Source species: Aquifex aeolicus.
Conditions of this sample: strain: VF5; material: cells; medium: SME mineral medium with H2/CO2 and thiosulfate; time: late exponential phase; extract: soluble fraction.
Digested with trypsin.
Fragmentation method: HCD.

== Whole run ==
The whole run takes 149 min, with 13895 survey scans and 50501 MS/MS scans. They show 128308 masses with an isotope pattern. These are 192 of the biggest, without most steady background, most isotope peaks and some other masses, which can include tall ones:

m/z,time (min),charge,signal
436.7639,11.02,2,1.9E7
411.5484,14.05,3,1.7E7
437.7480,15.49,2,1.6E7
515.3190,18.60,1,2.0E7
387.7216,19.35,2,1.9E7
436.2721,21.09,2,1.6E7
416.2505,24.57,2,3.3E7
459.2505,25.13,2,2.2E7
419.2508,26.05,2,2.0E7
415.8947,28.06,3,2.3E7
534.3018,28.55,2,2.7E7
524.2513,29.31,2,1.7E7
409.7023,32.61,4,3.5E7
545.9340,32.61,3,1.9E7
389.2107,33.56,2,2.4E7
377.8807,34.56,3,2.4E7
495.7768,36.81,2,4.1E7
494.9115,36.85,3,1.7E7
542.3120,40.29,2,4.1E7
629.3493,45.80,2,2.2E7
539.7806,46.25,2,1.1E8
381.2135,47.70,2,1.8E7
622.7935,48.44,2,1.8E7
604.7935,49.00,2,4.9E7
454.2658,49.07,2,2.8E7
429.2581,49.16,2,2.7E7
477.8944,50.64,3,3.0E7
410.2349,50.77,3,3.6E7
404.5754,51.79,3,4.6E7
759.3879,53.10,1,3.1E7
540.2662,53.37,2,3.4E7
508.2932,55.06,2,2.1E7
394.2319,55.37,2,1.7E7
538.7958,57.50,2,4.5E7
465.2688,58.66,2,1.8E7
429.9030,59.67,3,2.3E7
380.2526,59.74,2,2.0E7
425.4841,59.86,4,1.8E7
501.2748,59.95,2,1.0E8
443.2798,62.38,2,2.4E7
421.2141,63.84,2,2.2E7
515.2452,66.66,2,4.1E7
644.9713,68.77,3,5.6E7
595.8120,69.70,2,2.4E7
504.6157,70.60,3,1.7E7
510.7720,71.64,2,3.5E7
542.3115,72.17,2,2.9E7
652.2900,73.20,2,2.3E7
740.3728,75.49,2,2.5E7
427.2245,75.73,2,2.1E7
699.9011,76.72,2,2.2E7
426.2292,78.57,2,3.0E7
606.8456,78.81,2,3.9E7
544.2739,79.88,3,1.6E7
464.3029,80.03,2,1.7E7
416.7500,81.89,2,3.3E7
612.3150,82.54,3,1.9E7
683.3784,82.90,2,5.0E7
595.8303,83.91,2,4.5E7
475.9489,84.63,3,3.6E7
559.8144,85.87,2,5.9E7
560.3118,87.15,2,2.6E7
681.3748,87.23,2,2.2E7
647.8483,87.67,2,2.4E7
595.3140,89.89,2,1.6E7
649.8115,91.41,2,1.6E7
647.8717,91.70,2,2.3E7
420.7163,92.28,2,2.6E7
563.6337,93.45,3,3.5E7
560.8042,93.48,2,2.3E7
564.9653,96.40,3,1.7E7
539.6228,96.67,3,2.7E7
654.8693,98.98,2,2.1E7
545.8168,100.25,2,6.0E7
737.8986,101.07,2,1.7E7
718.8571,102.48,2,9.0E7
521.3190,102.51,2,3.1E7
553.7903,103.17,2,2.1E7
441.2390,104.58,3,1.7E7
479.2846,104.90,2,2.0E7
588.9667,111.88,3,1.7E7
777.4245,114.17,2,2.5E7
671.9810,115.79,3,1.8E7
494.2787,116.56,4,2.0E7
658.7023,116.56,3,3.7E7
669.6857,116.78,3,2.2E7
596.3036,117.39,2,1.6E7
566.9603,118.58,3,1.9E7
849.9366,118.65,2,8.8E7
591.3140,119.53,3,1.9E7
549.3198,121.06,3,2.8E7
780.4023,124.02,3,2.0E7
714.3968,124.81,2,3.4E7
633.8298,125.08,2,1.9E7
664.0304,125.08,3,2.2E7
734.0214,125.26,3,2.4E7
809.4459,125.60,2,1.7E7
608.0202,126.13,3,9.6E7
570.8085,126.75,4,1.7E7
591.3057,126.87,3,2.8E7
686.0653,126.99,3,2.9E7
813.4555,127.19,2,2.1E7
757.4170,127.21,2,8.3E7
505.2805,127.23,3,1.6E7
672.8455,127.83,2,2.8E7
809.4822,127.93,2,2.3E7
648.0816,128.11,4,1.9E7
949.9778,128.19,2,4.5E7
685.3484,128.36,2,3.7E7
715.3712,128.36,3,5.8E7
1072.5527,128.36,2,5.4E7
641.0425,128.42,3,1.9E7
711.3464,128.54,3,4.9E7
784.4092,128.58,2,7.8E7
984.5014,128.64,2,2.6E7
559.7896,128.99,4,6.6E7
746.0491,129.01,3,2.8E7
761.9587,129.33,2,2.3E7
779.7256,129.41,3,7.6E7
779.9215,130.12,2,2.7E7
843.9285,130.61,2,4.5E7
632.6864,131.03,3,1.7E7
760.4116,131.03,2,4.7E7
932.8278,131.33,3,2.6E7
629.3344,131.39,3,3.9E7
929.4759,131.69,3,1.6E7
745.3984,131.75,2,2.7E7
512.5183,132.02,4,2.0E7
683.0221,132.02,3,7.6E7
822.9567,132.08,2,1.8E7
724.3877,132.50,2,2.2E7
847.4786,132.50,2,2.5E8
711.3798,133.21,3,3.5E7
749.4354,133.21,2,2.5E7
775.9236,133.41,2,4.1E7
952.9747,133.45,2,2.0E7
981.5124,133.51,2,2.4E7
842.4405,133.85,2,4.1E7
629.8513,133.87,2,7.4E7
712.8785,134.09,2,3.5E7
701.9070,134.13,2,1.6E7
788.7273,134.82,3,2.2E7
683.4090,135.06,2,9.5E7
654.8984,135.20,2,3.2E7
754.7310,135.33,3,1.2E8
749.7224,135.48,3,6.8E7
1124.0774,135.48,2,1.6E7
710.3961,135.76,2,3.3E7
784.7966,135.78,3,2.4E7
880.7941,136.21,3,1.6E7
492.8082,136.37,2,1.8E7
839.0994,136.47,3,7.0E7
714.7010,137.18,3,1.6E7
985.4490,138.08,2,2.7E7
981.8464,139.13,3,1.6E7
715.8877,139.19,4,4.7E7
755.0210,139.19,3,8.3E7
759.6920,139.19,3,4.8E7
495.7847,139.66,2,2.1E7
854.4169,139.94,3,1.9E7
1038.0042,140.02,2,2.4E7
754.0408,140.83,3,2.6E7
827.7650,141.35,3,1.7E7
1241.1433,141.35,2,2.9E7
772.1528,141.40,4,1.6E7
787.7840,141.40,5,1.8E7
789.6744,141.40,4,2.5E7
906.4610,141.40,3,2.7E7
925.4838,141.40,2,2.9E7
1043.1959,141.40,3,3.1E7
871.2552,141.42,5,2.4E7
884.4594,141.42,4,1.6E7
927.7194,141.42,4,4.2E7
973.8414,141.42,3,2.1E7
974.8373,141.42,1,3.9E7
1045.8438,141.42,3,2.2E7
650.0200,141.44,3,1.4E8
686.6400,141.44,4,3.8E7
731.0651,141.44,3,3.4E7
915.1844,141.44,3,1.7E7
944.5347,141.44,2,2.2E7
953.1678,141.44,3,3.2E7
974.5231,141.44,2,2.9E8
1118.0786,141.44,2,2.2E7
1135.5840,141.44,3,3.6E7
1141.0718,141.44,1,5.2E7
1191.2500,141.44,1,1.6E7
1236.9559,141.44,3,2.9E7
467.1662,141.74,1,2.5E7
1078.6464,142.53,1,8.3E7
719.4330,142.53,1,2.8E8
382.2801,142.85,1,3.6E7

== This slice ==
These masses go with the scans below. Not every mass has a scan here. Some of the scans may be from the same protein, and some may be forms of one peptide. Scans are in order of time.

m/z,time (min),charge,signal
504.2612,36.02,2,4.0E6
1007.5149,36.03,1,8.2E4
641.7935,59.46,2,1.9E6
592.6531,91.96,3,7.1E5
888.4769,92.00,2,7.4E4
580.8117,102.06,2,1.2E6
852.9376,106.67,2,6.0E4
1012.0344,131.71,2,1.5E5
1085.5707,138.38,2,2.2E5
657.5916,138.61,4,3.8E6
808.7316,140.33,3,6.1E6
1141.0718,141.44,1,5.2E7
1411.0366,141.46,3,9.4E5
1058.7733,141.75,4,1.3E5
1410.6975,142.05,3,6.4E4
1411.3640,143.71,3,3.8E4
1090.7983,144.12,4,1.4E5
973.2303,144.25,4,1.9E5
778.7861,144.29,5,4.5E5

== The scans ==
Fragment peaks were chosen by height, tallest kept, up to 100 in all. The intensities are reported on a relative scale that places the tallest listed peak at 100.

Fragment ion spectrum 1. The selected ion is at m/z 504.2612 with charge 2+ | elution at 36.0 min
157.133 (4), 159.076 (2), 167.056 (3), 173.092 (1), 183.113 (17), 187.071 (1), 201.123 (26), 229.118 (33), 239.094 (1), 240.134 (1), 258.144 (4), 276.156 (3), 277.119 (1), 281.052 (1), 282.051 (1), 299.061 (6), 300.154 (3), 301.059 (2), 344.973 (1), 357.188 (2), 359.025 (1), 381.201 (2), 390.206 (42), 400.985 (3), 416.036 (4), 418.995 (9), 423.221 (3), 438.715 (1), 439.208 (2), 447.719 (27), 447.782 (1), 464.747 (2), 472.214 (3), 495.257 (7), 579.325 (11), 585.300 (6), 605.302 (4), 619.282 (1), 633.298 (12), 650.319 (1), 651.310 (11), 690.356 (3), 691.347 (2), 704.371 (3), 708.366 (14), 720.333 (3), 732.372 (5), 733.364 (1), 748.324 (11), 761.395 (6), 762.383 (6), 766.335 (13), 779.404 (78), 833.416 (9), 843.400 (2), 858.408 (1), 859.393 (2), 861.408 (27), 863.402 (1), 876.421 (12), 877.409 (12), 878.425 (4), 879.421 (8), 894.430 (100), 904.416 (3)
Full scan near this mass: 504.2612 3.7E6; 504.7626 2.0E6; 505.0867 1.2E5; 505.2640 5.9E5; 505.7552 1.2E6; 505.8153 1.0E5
Candidate sequences: {"LDAERFEK": "near certain"}
Assignments: 276.156 y2, 423.221 y3, 579.325 y4, 708.366 y5, 779.404 y6, 390.206 y6^2+, 894.430 y7, 447.719 y7^2+, 229.118 b2, 300.154 b3, 585.300 b5, 732.372 b6, 861.408 b7, 258.144 y2-18, 690.356 y5-18, 691.347 y5-17, 761.395 y6-18, 762.383 y6-17, 381.201 y6-18^2+, 876.421 y7-18, 877.409 y7-17, 438.715 y7-18^2+, 439.208 y7-17^2+, 843.400 b7-18, 201.123 a2, 704.371 a6, 833.416 a7, 495.257 parent-18^2+, 159.076 int. DA-28, 187.071 int. DA, 277.119 int. FE, 357.188 int. AER, 472.214 int. DAER

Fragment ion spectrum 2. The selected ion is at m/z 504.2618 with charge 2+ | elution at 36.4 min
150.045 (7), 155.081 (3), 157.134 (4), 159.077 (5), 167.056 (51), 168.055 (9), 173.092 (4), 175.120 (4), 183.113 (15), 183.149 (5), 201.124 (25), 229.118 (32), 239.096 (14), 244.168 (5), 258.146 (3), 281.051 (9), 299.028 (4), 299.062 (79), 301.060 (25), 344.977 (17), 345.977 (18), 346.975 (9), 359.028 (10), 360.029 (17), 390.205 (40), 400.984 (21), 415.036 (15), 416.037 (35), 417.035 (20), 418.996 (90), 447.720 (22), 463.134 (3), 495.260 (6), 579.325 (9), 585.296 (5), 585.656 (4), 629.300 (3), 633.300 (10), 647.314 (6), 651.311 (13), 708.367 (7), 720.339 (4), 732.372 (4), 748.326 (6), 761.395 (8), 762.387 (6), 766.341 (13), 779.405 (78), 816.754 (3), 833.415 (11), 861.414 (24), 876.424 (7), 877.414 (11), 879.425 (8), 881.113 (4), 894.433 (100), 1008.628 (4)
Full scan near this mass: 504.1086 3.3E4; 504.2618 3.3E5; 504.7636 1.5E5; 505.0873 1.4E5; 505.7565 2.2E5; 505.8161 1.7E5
Same precursor as scan 1 and at about the same time. The peaks in common include scan 1's b6, b7, y4, y5, y6, y6^2+, y7 and y7^2+.
Candidate sequences: {"LDAERFEK": "near certain"}
Assignments: 579.325 y4, 708.367 y5, 779.405 y6, 390.205 y6^2+, 894.433 y7, 447.720 y7^2+, 229.118 b2, 585.296 b5, 732.372 b6, 861.414 b7, 258.146 y2-18, 761.395 y6-18, 876.424 y7-18, 877.414 y7-17, 201.124 a2, 833.415 a7, 495.260 parent-18^2+

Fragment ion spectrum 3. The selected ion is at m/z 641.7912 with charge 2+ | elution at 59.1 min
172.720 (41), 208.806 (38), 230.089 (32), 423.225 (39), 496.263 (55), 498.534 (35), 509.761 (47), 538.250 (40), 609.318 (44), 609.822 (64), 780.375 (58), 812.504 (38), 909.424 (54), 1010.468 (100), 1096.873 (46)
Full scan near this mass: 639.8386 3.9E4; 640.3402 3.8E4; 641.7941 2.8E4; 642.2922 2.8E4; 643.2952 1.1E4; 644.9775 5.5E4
Candidate sequences: {"SGQTEEIDFEK": "near certain"}
Assignments: 423.225 y3, 538.250 y4, 780.375 y6, 909.424 y7, 1010.468 y8

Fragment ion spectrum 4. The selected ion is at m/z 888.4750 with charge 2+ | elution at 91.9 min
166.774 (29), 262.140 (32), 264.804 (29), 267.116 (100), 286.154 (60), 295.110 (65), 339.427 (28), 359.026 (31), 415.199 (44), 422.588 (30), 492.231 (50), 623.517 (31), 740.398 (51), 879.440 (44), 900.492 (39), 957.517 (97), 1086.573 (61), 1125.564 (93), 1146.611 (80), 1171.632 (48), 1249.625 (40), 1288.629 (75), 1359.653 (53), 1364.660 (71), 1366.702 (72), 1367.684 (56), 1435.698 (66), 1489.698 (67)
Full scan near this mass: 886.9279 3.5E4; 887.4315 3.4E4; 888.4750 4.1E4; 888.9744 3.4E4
Candidate sequences: {"KVLADYEGPVVITEDK": "near certain"}
Assignments: 262.140 y2, 492.231 y4, 900.492 y8, 957.517 y9, 1086.573 y10, 1249.625 y11, 1364.660 y12, 1435.698 y13, 1171.632 b11

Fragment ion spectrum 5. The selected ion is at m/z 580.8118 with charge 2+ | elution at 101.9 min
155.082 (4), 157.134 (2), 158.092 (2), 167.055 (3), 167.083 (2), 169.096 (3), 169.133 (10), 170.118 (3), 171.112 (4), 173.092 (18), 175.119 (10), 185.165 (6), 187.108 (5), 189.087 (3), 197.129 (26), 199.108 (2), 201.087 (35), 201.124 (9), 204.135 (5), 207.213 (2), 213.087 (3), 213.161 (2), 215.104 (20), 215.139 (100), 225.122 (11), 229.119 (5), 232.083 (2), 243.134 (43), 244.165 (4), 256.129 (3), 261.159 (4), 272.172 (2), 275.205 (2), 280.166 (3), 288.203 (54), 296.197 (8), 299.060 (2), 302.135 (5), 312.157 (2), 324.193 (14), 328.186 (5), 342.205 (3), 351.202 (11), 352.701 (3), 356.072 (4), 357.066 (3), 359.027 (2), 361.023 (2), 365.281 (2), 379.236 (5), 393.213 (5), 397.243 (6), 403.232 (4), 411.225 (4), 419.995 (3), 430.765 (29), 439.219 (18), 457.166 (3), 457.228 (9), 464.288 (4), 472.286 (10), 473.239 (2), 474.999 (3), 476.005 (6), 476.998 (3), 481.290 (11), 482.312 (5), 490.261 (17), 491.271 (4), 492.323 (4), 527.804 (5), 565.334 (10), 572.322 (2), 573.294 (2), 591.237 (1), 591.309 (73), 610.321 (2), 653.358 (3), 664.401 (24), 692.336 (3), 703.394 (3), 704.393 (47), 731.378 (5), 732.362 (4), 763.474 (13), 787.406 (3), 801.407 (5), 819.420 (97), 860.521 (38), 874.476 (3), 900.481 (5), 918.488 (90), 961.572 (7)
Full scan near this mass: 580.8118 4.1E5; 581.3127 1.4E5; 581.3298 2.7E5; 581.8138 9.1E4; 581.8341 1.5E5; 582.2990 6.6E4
Candidate sequences: {"EIVDITSDLR": "near certain"}
Assignments: 175.119 y1, 288.203 y2, 403.232 y3, 490.261 y4, 591.309 y5, 704.393 y6, 352.701 y6^2+, 819.420 y7, 918.488 y8, 243.134 b2, 342.205 b3, 457.228 b4, 158.092 y1-17, 473.239 y4-17, 573.294 y5-18, 801.407 y7-18, 900.481 y8-18, 225.122 b2-18, 324.193 b3-18, 439.219 b4-18, 215.139 a2, 185.165 int. IV-28, 187.108 int. VD-28, 189.087 int. TS, 201.124 int. DI-28, 213.161 int. IV, 215.104 int. VD, 229.119 int. DI, 328.186 int. IVD
Probable second peptide in the scan: AETPVVTIFGK (2+, m/z 581.33): 201.087 b2, 204.135 y2, 302.135 b3, 351.202 y3, 464.288 y4, 565.334 y5, 664.401 y6, 763.474 y7, 860.521 y8, 961.572 y9

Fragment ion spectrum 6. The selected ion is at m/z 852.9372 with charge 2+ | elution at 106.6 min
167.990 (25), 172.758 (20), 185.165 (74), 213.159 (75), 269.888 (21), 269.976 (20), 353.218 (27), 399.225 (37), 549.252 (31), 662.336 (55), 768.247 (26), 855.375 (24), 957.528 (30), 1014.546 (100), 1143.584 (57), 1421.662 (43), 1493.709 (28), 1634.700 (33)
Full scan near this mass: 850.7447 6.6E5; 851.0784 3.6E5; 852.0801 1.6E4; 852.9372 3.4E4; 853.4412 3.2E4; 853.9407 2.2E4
Candidate sequences: {"VLADYEGPVVITED[Carbamidomethyl]K": "toss-up", "VLADYEGPVVITE[Carbamidomethyl]DK": "long shot"}
The peaks do not settle the modification site.
Assignments (best match): 549.252 y4, 662.336 y5, 957.528 y8, 1014.546 y9, 1143.584 y10, 1421.662 y12, 213.159 b2, 399.225 b4, 185.165 a2, 353.218 int. GPVV

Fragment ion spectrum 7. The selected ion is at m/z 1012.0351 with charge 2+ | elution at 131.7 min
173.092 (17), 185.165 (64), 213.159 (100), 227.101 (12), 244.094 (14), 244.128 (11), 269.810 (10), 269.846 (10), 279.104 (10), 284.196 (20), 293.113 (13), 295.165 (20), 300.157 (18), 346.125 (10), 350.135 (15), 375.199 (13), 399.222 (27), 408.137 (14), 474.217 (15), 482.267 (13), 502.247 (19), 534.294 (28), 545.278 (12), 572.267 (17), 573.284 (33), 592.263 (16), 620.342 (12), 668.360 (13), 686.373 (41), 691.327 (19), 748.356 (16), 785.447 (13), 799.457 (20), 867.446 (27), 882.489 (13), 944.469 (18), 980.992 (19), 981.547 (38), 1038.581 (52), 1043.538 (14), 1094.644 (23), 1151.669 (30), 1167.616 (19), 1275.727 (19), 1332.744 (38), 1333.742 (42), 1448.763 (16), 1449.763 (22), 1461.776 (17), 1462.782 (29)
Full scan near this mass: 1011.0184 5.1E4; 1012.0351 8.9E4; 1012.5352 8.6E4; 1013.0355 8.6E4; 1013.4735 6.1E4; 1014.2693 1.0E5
Candidate sequences: {"VLADYEGPVVITEDKVIY": "near certain"}
Assignments: 295.165 y2, 867.446 y7, 1275.727 y11, 1332.744 y12, 1461.776 y13, 213.159 b2, 284.196 b3, 399.222 b4, 691.327 b6, 748.356 b7, 944.469 b9, 1043.538 b10, 185.165 a2, 300.157 int. LAD, 346.125 int. TED, 350.135 int. ADY, 408.137 int. DYE, 474.217 int. TEDK, 1333.742 y12 isotope, 1462.782 y13 isotope

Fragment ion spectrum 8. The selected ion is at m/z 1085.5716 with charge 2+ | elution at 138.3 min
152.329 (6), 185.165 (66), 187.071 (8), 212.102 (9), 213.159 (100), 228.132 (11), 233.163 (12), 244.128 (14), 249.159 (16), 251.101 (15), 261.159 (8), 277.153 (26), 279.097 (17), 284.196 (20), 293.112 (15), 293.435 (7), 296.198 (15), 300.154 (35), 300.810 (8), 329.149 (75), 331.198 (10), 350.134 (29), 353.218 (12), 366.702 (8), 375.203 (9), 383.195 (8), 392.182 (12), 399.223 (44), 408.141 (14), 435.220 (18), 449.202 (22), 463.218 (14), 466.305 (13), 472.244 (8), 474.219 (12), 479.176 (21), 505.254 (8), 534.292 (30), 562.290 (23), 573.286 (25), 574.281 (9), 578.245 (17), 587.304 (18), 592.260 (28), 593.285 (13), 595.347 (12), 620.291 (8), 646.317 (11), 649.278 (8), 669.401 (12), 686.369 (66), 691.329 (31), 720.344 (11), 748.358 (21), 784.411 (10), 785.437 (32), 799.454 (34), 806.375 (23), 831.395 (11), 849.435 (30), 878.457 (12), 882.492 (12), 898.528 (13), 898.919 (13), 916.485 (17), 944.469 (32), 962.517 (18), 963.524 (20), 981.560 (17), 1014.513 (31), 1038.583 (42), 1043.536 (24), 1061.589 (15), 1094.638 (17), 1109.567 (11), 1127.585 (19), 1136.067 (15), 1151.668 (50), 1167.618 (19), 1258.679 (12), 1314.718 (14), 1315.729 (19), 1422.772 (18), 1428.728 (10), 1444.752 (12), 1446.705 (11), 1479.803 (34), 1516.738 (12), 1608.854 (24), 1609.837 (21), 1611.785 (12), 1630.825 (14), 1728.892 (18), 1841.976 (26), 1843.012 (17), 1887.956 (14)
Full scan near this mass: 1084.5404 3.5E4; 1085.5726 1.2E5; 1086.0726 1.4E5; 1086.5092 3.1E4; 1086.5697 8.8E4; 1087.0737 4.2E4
Compared with scan 7, this peptide measures about 147.07 Da heavier. Shared peaks include that scan's b2, b3, b4, b6, b7, b9 and b10. Shifted by that mass: scan 7's y7 to 1014.513 (y8 here), y11 to 1422.772 (y12 here), y12 to 1479.803 (y13 here), y13 to 1608.854 (y14 here).
Candidate sequences: {"VLADYEGPVVITEDKVIYF": "near certain"}
Assignments: 329.149 y2, 669.401 y5, 784.411 y6, 1014.513 y8, 1127.585 y9, 1422.772 y12, 1479.803 y13, 1608.854 y14, 213.159 b2, 284.196 b3, 399.223 b4, 562.290 b5, 691.329 b6, 748.358 b7, 944.469 b9, 1043.536 b10, 1728.892 b16, 1841.976 b17, 1109.567 y9-18, 185.165 a2, 534.292 a5, 296.198 int. PVV, 300.154 int. LAD, 350.134 int. ADY, 353.218 int. GPVV, 408.141 int. DYE, 463.218 int. LADY, 474.219 int. TEDK, 479.176 int. ADYE

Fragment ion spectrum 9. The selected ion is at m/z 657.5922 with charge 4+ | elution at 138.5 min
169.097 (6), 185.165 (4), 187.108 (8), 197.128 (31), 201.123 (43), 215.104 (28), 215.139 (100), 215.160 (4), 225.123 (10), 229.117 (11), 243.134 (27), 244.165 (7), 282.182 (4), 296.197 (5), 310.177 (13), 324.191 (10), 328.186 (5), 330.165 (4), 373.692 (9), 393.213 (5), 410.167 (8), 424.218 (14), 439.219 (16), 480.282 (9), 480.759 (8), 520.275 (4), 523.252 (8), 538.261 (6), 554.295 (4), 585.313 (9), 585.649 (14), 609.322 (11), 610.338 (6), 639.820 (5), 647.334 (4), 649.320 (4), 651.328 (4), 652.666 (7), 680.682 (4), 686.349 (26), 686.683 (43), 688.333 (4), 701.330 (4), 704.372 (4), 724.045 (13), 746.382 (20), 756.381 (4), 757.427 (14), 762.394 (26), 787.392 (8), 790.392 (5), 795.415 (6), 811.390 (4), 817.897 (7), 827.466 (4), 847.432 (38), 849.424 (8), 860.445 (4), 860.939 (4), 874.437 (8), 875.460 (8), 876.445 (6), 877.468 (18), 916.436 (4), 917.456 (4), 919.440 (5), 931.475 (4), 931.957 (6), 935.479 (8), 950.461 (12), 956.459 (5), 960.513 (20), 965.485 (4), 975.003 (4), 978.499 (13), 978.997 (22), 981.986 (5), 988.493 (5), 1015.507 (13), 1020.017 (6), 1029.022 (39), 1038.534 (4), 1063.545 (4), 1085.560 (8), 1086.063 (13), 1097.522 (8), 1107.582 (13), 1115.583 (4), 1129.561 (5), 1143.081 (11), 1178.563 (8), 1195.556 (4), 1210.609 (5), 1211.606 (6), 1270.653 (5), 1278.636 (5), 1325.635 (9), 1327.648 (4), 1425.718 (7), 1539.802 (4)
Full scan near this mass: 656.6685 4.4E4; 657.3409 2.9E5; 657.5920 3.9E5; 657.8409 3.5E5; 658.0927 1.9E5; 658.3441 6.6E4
Candidate sequences: {"EIVDITSDLRDVYFITHEGIYK at M+1": "near certain"}
Assignments: 310.177 y2, 480.282 y4, 609.322 y5, 746.382 y6, 373.692 y6^2+, 847.432 y7, 424.218 y7^2+, 960.513 y8, 480.759 y8^2+, 1107.582 y9, 554.295 y9^2+, 1270.653 y10, 877.468 y14^2+, 585.313 y14^3+, 978.499 y16^2+, 652.666 y16^3+, 1029.022 y17^2+, 686.349 y17^3+, 1085.560 y18^2+, 724.045 y18^3+, 1143.081 y19^2+, 762.394 y19^3+, 795.415 y20^3+, 243.134 b2, 1020.017 y17-18^2+, 225.123 b2-18, 324.191 b3-18, 439.219 b4-18, 215.139 a2, 187.108 int. VD-28, 201.123 int. DI-28, 215.104 int. VD, 229.117 int. DI, 328.186 int. IVD, 330.165 int. DIT, 585.649 y14^3+ isotope, 686.683 y17^3+ isotope, 978.997 y16^2+ isotope, 1086.063 y18^2+ isotope

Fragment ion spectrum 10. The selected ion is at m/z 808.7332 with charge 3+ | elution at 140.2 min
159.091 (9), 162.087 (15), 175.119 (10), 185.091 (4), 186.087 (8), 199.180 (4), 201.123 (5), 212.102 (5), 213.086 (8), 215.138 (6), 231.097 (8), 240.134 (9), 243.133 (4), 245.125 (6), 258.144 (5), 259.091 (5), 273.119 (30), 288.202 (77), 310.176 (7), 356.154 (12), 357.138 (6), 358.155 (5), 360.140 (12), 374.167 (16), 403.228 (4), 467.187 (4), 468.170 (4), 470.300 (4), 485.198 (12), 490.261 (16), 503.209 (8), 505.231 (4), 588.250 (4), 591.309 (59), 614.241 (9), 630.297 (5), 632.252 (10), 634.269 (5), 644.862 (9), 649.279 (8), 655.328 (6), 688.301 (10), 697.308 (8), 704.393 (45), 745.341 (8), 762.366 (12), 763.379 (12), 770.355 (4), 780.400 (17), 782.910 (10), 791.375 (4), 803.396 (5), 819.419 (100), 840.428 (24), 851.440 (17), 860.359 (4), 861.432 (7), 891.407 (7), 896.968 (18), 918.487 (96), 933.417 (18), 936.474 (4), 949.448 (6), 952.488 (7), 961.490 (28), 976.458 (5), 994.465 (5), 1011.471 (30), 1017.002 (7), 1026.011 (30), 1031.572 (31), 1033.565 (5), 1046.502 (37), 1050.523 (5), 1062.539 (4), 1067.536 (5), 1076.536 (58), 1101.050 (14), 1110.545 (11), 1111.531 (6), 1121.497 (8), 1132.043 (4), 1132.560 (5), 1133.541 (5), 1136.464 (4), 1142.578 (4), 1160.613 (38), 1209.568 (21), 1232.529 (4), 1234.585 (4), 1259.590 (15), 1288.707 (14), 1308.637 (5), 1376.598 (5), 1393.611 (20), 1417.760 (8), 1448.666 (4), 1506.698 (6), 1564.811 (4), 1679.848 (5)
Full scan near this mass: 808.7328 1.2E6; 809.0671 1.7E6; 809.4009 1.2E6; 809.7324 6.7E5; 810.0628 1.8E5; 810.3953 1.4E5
Compared with scan 5, the neutral mass is about 1263.57 Da heavier. Recurring here: that scan's y1, y2, y3, y4, y5, y6, y7 and y8. Moved by the same mass: that scan's b2 to 1506.698 (b13 here).
Candidate sequences: {"SGQTEEIDFEKEIVDITSDLR": "near certain"}
Assignments: 175.119 y1, 288.202 y2, 403.228 y3, 490.261 y4, 591.309 y5, 704.393 y6, 819.419 y7, 918.487 y8, 1031.572 y9, 1160.613 y10, 1288.707 y11, 644.862 y11^2+, 1417.760 y12, 1564.811 y13, 782.910 y13^2+, 1679.848 y14, 840.428 y14^2+, 896.968 y15^2+, 961.490 y16^2+, 1026.011 y17^2+, 1076.536 y18^2+, 273.119 b3, 374.167 b4, 503.209 b5, 632.252 b6, 745.341 b7, 860.359 b8, 1136.464 b10, 1393.611 b12, 697.308 b12^2+, 1506.698 b13, 1011.471 b18^2+, 952.488 y16-18^2+, 1017.002 y17-18^2+, 1067.536 y18-18^2+, 1132.043 y19-17^2+, 356.154 b4-18, 357.138 b4-17, 485.198 b5-18, 614.241 b6-18, 688.301 b12-18^2+, 245.125 a3, 186.087 int. GQ, 213.086 int. TE-18, 215.138 int. IT, 231.097 int. TE, 240.134 int. EK-18, 243.133 int. EI, 258.144 int. EK, 259.091 int. EE, 360.140 int. TEE, 505.231 int. EIDF

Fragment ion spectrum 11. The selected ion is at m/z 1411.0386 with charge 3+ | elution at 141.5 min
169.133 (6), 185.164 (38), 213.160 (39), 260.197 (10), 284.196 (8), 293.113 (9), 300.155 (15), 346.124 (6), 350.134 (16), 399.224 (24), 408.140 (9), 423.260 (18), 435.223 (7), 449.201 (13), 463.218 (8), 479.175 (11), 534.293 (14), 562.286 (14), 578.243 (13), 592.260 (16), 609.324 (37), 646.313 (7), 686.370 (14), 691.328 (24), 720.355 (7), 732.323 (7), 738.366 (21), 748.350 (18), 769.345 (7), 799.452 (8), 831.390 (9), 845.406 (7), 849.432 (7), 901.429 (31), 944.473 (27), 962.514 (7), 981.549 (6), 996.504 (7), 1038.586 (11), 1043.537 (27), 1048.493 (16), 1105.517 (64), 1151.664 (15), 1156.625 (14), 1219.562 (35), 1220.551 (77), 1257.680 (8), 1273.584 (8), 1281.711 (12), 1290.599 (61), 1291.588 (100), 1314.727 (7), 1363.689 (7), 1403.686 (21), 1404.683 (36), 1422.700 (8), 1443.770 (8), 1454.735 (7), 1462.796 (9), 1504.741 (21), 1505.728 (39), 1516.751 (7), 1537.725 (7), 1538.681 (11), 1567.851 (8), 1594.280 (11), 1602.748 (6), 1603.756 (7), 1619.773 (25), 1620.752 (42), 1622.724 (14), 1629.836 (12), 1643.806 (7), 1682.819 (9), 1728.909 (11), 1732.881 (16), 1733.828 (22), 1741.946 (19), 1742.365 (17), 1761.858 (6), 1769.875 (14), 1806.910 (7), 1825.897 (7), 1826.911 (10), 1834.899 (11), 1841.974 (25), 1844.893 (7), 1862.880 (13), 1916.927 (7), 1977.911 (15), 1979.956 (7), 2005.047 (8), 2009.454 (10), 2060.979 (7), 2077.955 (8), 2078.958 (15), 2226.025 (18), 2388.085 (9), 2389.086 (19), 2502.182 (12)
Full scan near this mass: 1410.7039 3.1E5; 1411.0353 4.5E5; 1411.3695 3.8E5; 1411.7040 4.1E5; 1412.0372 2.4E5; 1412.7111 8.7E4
Candidate sequences: {"VLADYEGPVVITEDKVIYFTDELDTLAN[Deamidated]GFYEGEYIK at M+1": "very likely"}
Assignments: 260.197 y2, 423.260 y3, 609.324 y5, 738.366 y6, 901.429 y7, 1048.493 y8, 1105.517 y9, 1220.551 y10, 1291.588 y11, 1404.683 y12, 1505.728 y13, 1620.752 y14, 1733.828 y15, 1862.880 y16, 1977.911 y17, 2078.958 y18, 2226.025 y19, 2389.086 y20, 2502.182 y21, 1422.700 y24^2+, 1537.725 y26^2+, 1594.280 y27^2+, 1643.806 y28^2+, 1834.899 y32^2+, 2009.454 y35^2+, 213.160 b2, 284.196 b3, 399.224 b4, 562.286 b5, 691.328 b6, 748.350 b7, 845.406 b8, 944.473 b9, 1043.537 b10, 1156.625 b11, 1257.680 b12, 1629.836 b15, 1728.909 b16, 1841.974 b17, 2005.047 b18, 534.293 y4-18, 720.355 y6-18, 1273.584 y11-18, 1602.748 y14-18, 1732.881 y30-18^2+, 1761.858 y31-17^2+, 1825.897 y32-18^2+, 185.164 a2, 293.113 int. YE, 300.155 int. LAD, 346.124 int. TED, 350.134 int. ADY, 408.140 int. DYE, 463.218 int. LADY, 479.175 int. ADYE, 1603.756 y14-18 isotope

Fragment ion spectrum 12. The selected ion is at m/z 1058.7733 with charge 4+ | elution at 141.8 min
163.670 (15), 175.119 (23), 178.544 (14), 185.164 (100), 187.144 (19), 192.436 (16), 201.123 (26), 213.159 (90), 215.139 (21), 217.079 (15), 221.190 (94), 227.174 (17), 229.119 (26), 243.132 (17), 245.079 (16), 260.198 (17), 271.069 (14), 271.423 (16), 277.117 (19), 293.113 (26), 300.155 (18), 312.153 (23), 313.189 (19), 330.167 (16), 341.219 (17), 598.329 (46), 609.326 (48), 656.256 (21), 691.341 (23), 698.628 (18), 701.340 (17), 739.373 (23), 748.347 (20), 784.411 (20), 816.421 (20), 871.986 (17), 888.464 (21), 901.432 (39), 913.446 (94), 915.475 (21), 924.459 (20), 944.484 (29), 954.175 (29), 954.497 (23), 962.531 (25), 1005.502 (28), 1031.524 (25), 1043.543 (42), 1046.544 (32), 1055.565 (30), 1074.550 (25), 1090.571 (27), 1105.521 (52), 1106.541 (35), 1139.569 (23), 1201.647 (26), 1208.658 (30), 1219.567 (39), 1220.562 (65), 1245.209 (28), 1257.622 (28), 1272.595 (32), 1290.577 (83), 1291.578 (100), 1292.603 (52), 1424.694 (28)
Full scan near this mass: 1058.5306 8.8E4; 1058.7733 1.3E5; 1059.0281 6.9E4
Candidate sequences: {"VLADYEGPVVITEDKVIYFTDELDTLAN[Deamidated]GFYEGEYIK at M+2": "very likely"}
Assignments: 260.198 y2, 609.326 y5, 901.432 y7, 1105.521 y9, 1220.562 y10, 1291.578 y11, 213.159 b2, 691.341 b6, 748.347 b7, 944.484 b9, 1043.543 b10, 1292.603 y22-17^2+, 185.164 a2, 300.155 int. LAD, 312.153 int. LDT-18, 330.167 int. LDT

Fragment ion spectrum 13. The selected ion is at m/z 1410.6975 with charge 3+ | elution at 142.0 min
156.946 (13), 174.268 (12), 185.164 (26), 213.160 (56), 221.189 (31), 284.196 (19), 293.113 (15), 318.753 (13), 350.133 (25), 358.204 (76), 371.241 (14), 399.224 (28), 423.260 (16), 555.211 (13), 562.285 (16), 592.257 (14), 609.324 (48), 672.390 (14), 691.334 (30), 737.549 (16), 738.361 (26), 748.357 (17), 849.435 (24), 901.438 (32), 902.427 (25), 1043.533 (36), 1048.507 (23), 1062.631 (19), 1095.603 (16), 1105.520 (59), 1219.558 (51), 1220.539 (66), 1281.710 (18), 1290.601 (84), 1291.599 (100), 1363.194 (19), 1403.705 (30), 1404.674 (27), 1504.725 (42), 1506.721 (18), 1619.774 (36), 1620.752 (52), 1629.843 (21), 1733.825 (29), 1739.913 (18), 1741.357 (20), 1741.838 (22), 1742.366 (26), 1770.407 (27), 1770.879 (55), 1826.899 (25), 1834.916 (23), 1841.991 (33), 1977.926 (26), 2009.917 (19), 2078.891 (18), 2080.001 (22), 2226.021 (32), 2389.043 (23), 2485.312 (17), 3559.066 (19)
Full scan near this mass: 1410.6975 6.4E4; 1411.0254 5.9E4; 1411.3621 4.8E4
Candidate sequences: {"VLADYEGPVVITEDKVIYFTDELDTLANGFYEGEYIK at M+1": "long shot", "VLADYEGPVVITEDKVIYFTDELDTLAN[Deamidated]GFYEGEYIK": "long shot"}
A deamidated peptide is hard to tell from a heavier isotope of the unmodified one.
Assignments (best match): 423.260 y3, 609.324 y5, 738.361 y6, 901.438 y7, 1048.507 y8, 1105.520 y9, 1219.558 y10, 1290.601 y11, 1403.705 y12, 1504.725 y13, 1619.774 y14, 1741.357 y30^2+, 213.160 b2, 284.196 b3, 399.224 b4, 562.285 b5, 691.334 b6, 748.357 b7, 1043.533 b10, 1629.843 b15, 1841.991 b17, 1363.194 b24^2+, 1291.599 y22-18^2+, 185.164 a2, 1404.674 parent-17^3+, 293.113 int. YE, 350.133 int. ADY

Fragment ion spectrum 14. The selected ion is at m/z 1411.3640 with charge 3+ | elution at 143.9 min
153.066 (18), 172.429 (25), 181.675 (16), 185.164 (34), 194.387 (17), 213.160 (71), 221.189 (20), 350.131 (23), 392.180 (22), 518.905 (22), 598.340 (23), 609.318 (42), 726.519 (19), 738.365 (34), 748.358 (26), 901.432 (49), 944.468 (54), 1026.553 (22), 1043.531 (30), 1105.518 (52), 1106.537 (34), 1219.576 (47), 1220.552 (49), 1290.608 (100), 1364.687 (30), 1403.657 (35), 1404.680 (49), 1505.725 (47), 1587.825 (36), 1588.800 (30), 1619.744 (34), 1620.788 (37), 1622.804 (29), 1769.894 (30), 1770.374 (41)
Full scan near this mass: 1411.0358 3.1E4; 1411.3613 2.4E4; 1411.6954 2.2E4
Candidate sequences: {"VLADYEGPVVITEDKVIYFTDELDTLANGFYEGEYIK at M+3": "toss-up", "VLADYEGPVVITEDKVIYFTDELDTLAN[Deamidated]GFYEGEYIK at M+2": "long shot"}
A deamidated peptide is hard to tell from a heavier isotope of the unmodified one.
Assignments (best match): 609.318 y5, 738.365 y6, 901.432 y7, 1105.518 y9, 1219.576 y10, 1290.608 y11, 1403.657 y12, 1619.744 y14, 1364.687 y23^2+, 1769.894 y31^2+, 213.160 b2, 748.358 b7, 944.468 b9, 1043.531 b10, 185.164 a2, 1404.680 parent-17^3+

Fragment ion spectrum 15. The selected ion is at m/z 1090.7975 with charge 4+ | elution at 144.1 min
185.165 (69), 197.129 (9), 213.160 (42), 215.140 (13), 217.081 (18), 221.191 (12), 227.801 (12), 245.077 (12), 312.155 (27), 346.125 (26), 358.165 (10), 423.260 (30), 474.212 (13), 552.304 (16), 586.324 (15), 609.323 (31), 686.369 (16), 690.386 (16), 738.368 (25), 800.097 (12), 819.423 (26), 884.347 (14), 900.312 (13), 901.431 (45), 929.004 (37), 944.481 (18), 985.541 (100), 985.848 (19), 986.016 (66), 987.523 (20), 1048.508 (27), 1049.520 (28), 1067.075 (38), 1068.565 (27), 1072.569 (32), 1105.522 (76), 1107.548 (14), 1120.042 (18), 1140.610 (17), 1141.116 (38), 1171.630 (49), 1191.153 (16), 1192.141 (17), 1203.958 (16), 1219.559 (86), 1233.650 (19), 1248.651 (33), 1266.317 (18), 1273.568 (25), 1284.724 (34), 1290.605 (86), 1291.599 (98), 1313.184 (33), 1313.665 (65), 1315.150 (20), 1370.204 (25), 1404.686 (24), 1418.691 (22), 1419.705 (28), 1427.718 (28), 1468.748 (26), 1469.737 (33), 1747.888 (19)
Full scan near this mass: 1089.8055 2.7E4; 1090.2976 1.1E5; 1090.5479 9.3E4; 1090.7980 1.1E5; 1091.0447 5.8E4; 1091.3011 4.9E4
Candidate sequences: {"KVLADYEGPVVITEDKVIYFTDELDTLANGFYEGEYIK at M+3": "very likely"}
Assignments: 423.260 y3, 552.304 y4, 609.323 y5, 738.368 y6, 901.431 y7, 1048.508 y8, 1105.522 y9, 1219.559 y10, 1290.605 y11, 690.386 b6, 819.423 b7, 1072.569 b10, 1171.630 b11, 586.324 b11^2+, 1284.724 b12, 929.004 b17^2+, 985.541 b18^2+, 1067.075 b19^2+, 1140.610 b20^2+, 1191.153 b21^2+, 1248.651 b22^2+, 1313.184 b23^2+, 1273.568 y11-17, 1291.599 y22-18^2+, 1418.691 b25-17^2+, 1468.748 b26-18^2+, 185.165 int. VL-28, 197.129 int. PV, 213.160 int. VL, 215.140 int. IT, 217.081 int. TD, 245.077 int. ED, 346.125 int. TED, 1049.520 y8 isotope, 1141.116 b20^2+ isotope

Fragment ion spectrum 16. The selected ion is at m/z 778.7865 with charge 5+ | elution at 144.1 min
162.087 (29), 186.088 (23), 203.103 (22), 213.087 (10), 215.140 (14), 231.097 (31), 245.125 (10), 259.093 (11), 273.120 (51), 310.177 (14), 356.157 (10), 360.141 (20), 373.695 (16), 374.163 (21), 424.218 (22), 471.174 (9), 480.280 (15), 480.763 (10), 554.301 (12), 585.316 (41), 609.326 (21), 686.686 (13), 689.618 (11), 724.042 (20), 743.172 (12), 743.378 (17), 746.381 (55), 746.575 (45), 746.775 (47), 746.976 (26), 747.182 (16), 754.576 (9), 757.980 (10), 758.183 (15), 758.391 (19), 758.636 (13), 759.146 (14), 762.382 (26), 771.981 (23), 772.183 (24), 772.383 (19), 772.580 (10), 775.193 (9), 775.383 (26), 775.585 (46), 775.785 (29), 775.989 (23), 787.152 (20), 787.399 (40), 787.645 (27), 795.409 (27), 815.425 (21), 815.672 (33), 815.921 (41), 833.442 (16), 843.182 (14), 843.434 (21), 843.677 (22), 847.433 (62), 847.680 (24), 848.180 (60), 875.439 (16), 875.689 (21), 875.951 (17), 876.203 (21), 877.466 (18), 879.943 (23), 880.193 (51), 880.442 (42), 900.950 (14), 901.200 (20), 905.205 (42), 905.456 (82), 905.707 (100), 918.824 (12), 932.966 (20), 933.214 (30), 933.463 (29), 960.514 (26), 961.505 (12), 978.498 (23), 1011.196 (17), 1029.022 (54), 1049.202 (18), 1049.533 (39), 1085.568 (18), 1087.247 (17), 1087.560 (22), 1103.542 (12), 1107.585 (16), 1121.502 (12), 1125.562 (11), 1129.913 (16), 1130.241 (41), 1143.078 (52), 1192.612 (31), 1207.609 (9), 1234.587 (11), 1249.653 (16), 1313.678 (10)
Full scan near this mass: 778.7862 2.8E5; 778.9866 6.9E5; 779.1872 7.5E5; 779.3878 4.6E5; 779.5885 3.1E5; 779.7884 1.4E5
Candidate sequences: {"SGQTEEIDFEKEIVDITSDLRDVYFITHEGIYK": "near certain"}
Assignments: 310.177 y2, 480.280 y4, 609.326 y5, 746.381 y6, 373.695 y6^2+, 847.433 y7, 424.218 y7^2+, 960.514 y8, 480.763 y8^2+, 1107.585 y9, 554.301 y9^2+, 877.466 y14^2+, 585.316 y14^3+, 978.498 y16^2+, 1029.022 y17^2+, 1085.568 y18^2+, 724.042 y18^3+, 1143.078 y19^2+, 762.382 y19^3+, 1192.612 y20^2+, 795.409 y20^3+, 1313.678 y22^2+, 918.824 y23^3+, 1049.202 y26^3+, 1129.913 y28^3+, 273.120 b3, 374.163 b4, 356.157 b4-18, 245.125 a3, 775.193 parent-18^5+, 775.383 parent-17^5+, 360.141 int. TEE, 775.585 parent-17^5+ isotope, 775.785 parent-17^5+ 2nd isotope, 775.989 parent-17^5+ 3rd isotope, 1049.533 y26^3+ isotope, 1130.241 y28^3+ isotope

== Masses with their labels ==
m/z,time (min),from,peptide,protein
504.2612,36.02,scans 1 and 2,LDAERFEK,aq_545
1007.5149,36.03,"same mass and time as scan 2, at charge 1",LDAERFEK,aq_545
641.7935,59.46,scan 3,SGQTEEIDFEK,aq_545
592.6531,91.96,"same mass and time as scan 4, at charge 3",KVLADYEGPVVITEDK,aq_545
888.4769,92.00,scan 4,KVLADYEGPVVITEDK,aq_545
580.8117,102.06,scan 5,EIVDITSDLR,aq_545
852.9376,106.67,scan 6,VLADYEGPVVITED[Carbamidomethyl]K (only a guess),"aq_545, if the peptide is right"
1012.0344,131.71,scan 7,VLADYEGPVVITEDKVIY,aq_545
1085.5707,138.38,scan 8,VLADYEGPVVITEDKVIYF,aq_545
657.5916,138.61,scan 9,EIVDITSDLRDVYFITHEGIYK at M+1,aq_545
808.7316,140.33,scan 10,SGQTEEIDFEKEIVDITSDLR,aq_545
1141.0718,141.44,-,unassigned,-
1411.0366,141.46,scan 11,VLADYEGPVVITEDKVIYFTDELDTLAN[Deamidated]GFYEGEYIK at M+1,aq_545
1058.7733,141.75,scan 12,VLADYEGPVVITEDKVIYFTDELDTLAN[Deamidated]GFYEGEYIK at M+2,aq_545
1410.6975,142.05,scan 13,VLADYEGPVVITEDKVIYFTDELDTLANGFYEGEYIK at M+1 (only a guess),"aq_545, if the peptide is right"
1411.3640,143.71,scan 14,VLADYEGPVVITEDKVIYFTDELDTLANGFYEGEYIK at M+3 (uncertain),aq_545
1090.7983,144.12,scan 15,KVLADYEGPVVITEDKVIYFTDELDTLANGFYEGEYIK at M+3,aq_545
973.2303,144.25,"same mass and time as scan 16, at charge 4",SGQTEEIDFEKEIVDITSDLRDVYFITHEGIYK,aq_545
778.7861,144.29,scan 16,SGQTEEIDFEKEIVDITSDLRDVYFITHEGIYK,aq_545

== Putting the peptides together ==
- Scans 1, 2, 3, 4, 5, 7, 8, 9, 10, 11, 12, 14, 15 and 16: 11 peptides of Uncharacterized protein aq_545 (aq_545, O66822). These scans cover residues 70-110 and 164-201 of its 399 residues. Scans 6 and 13 may belong here too.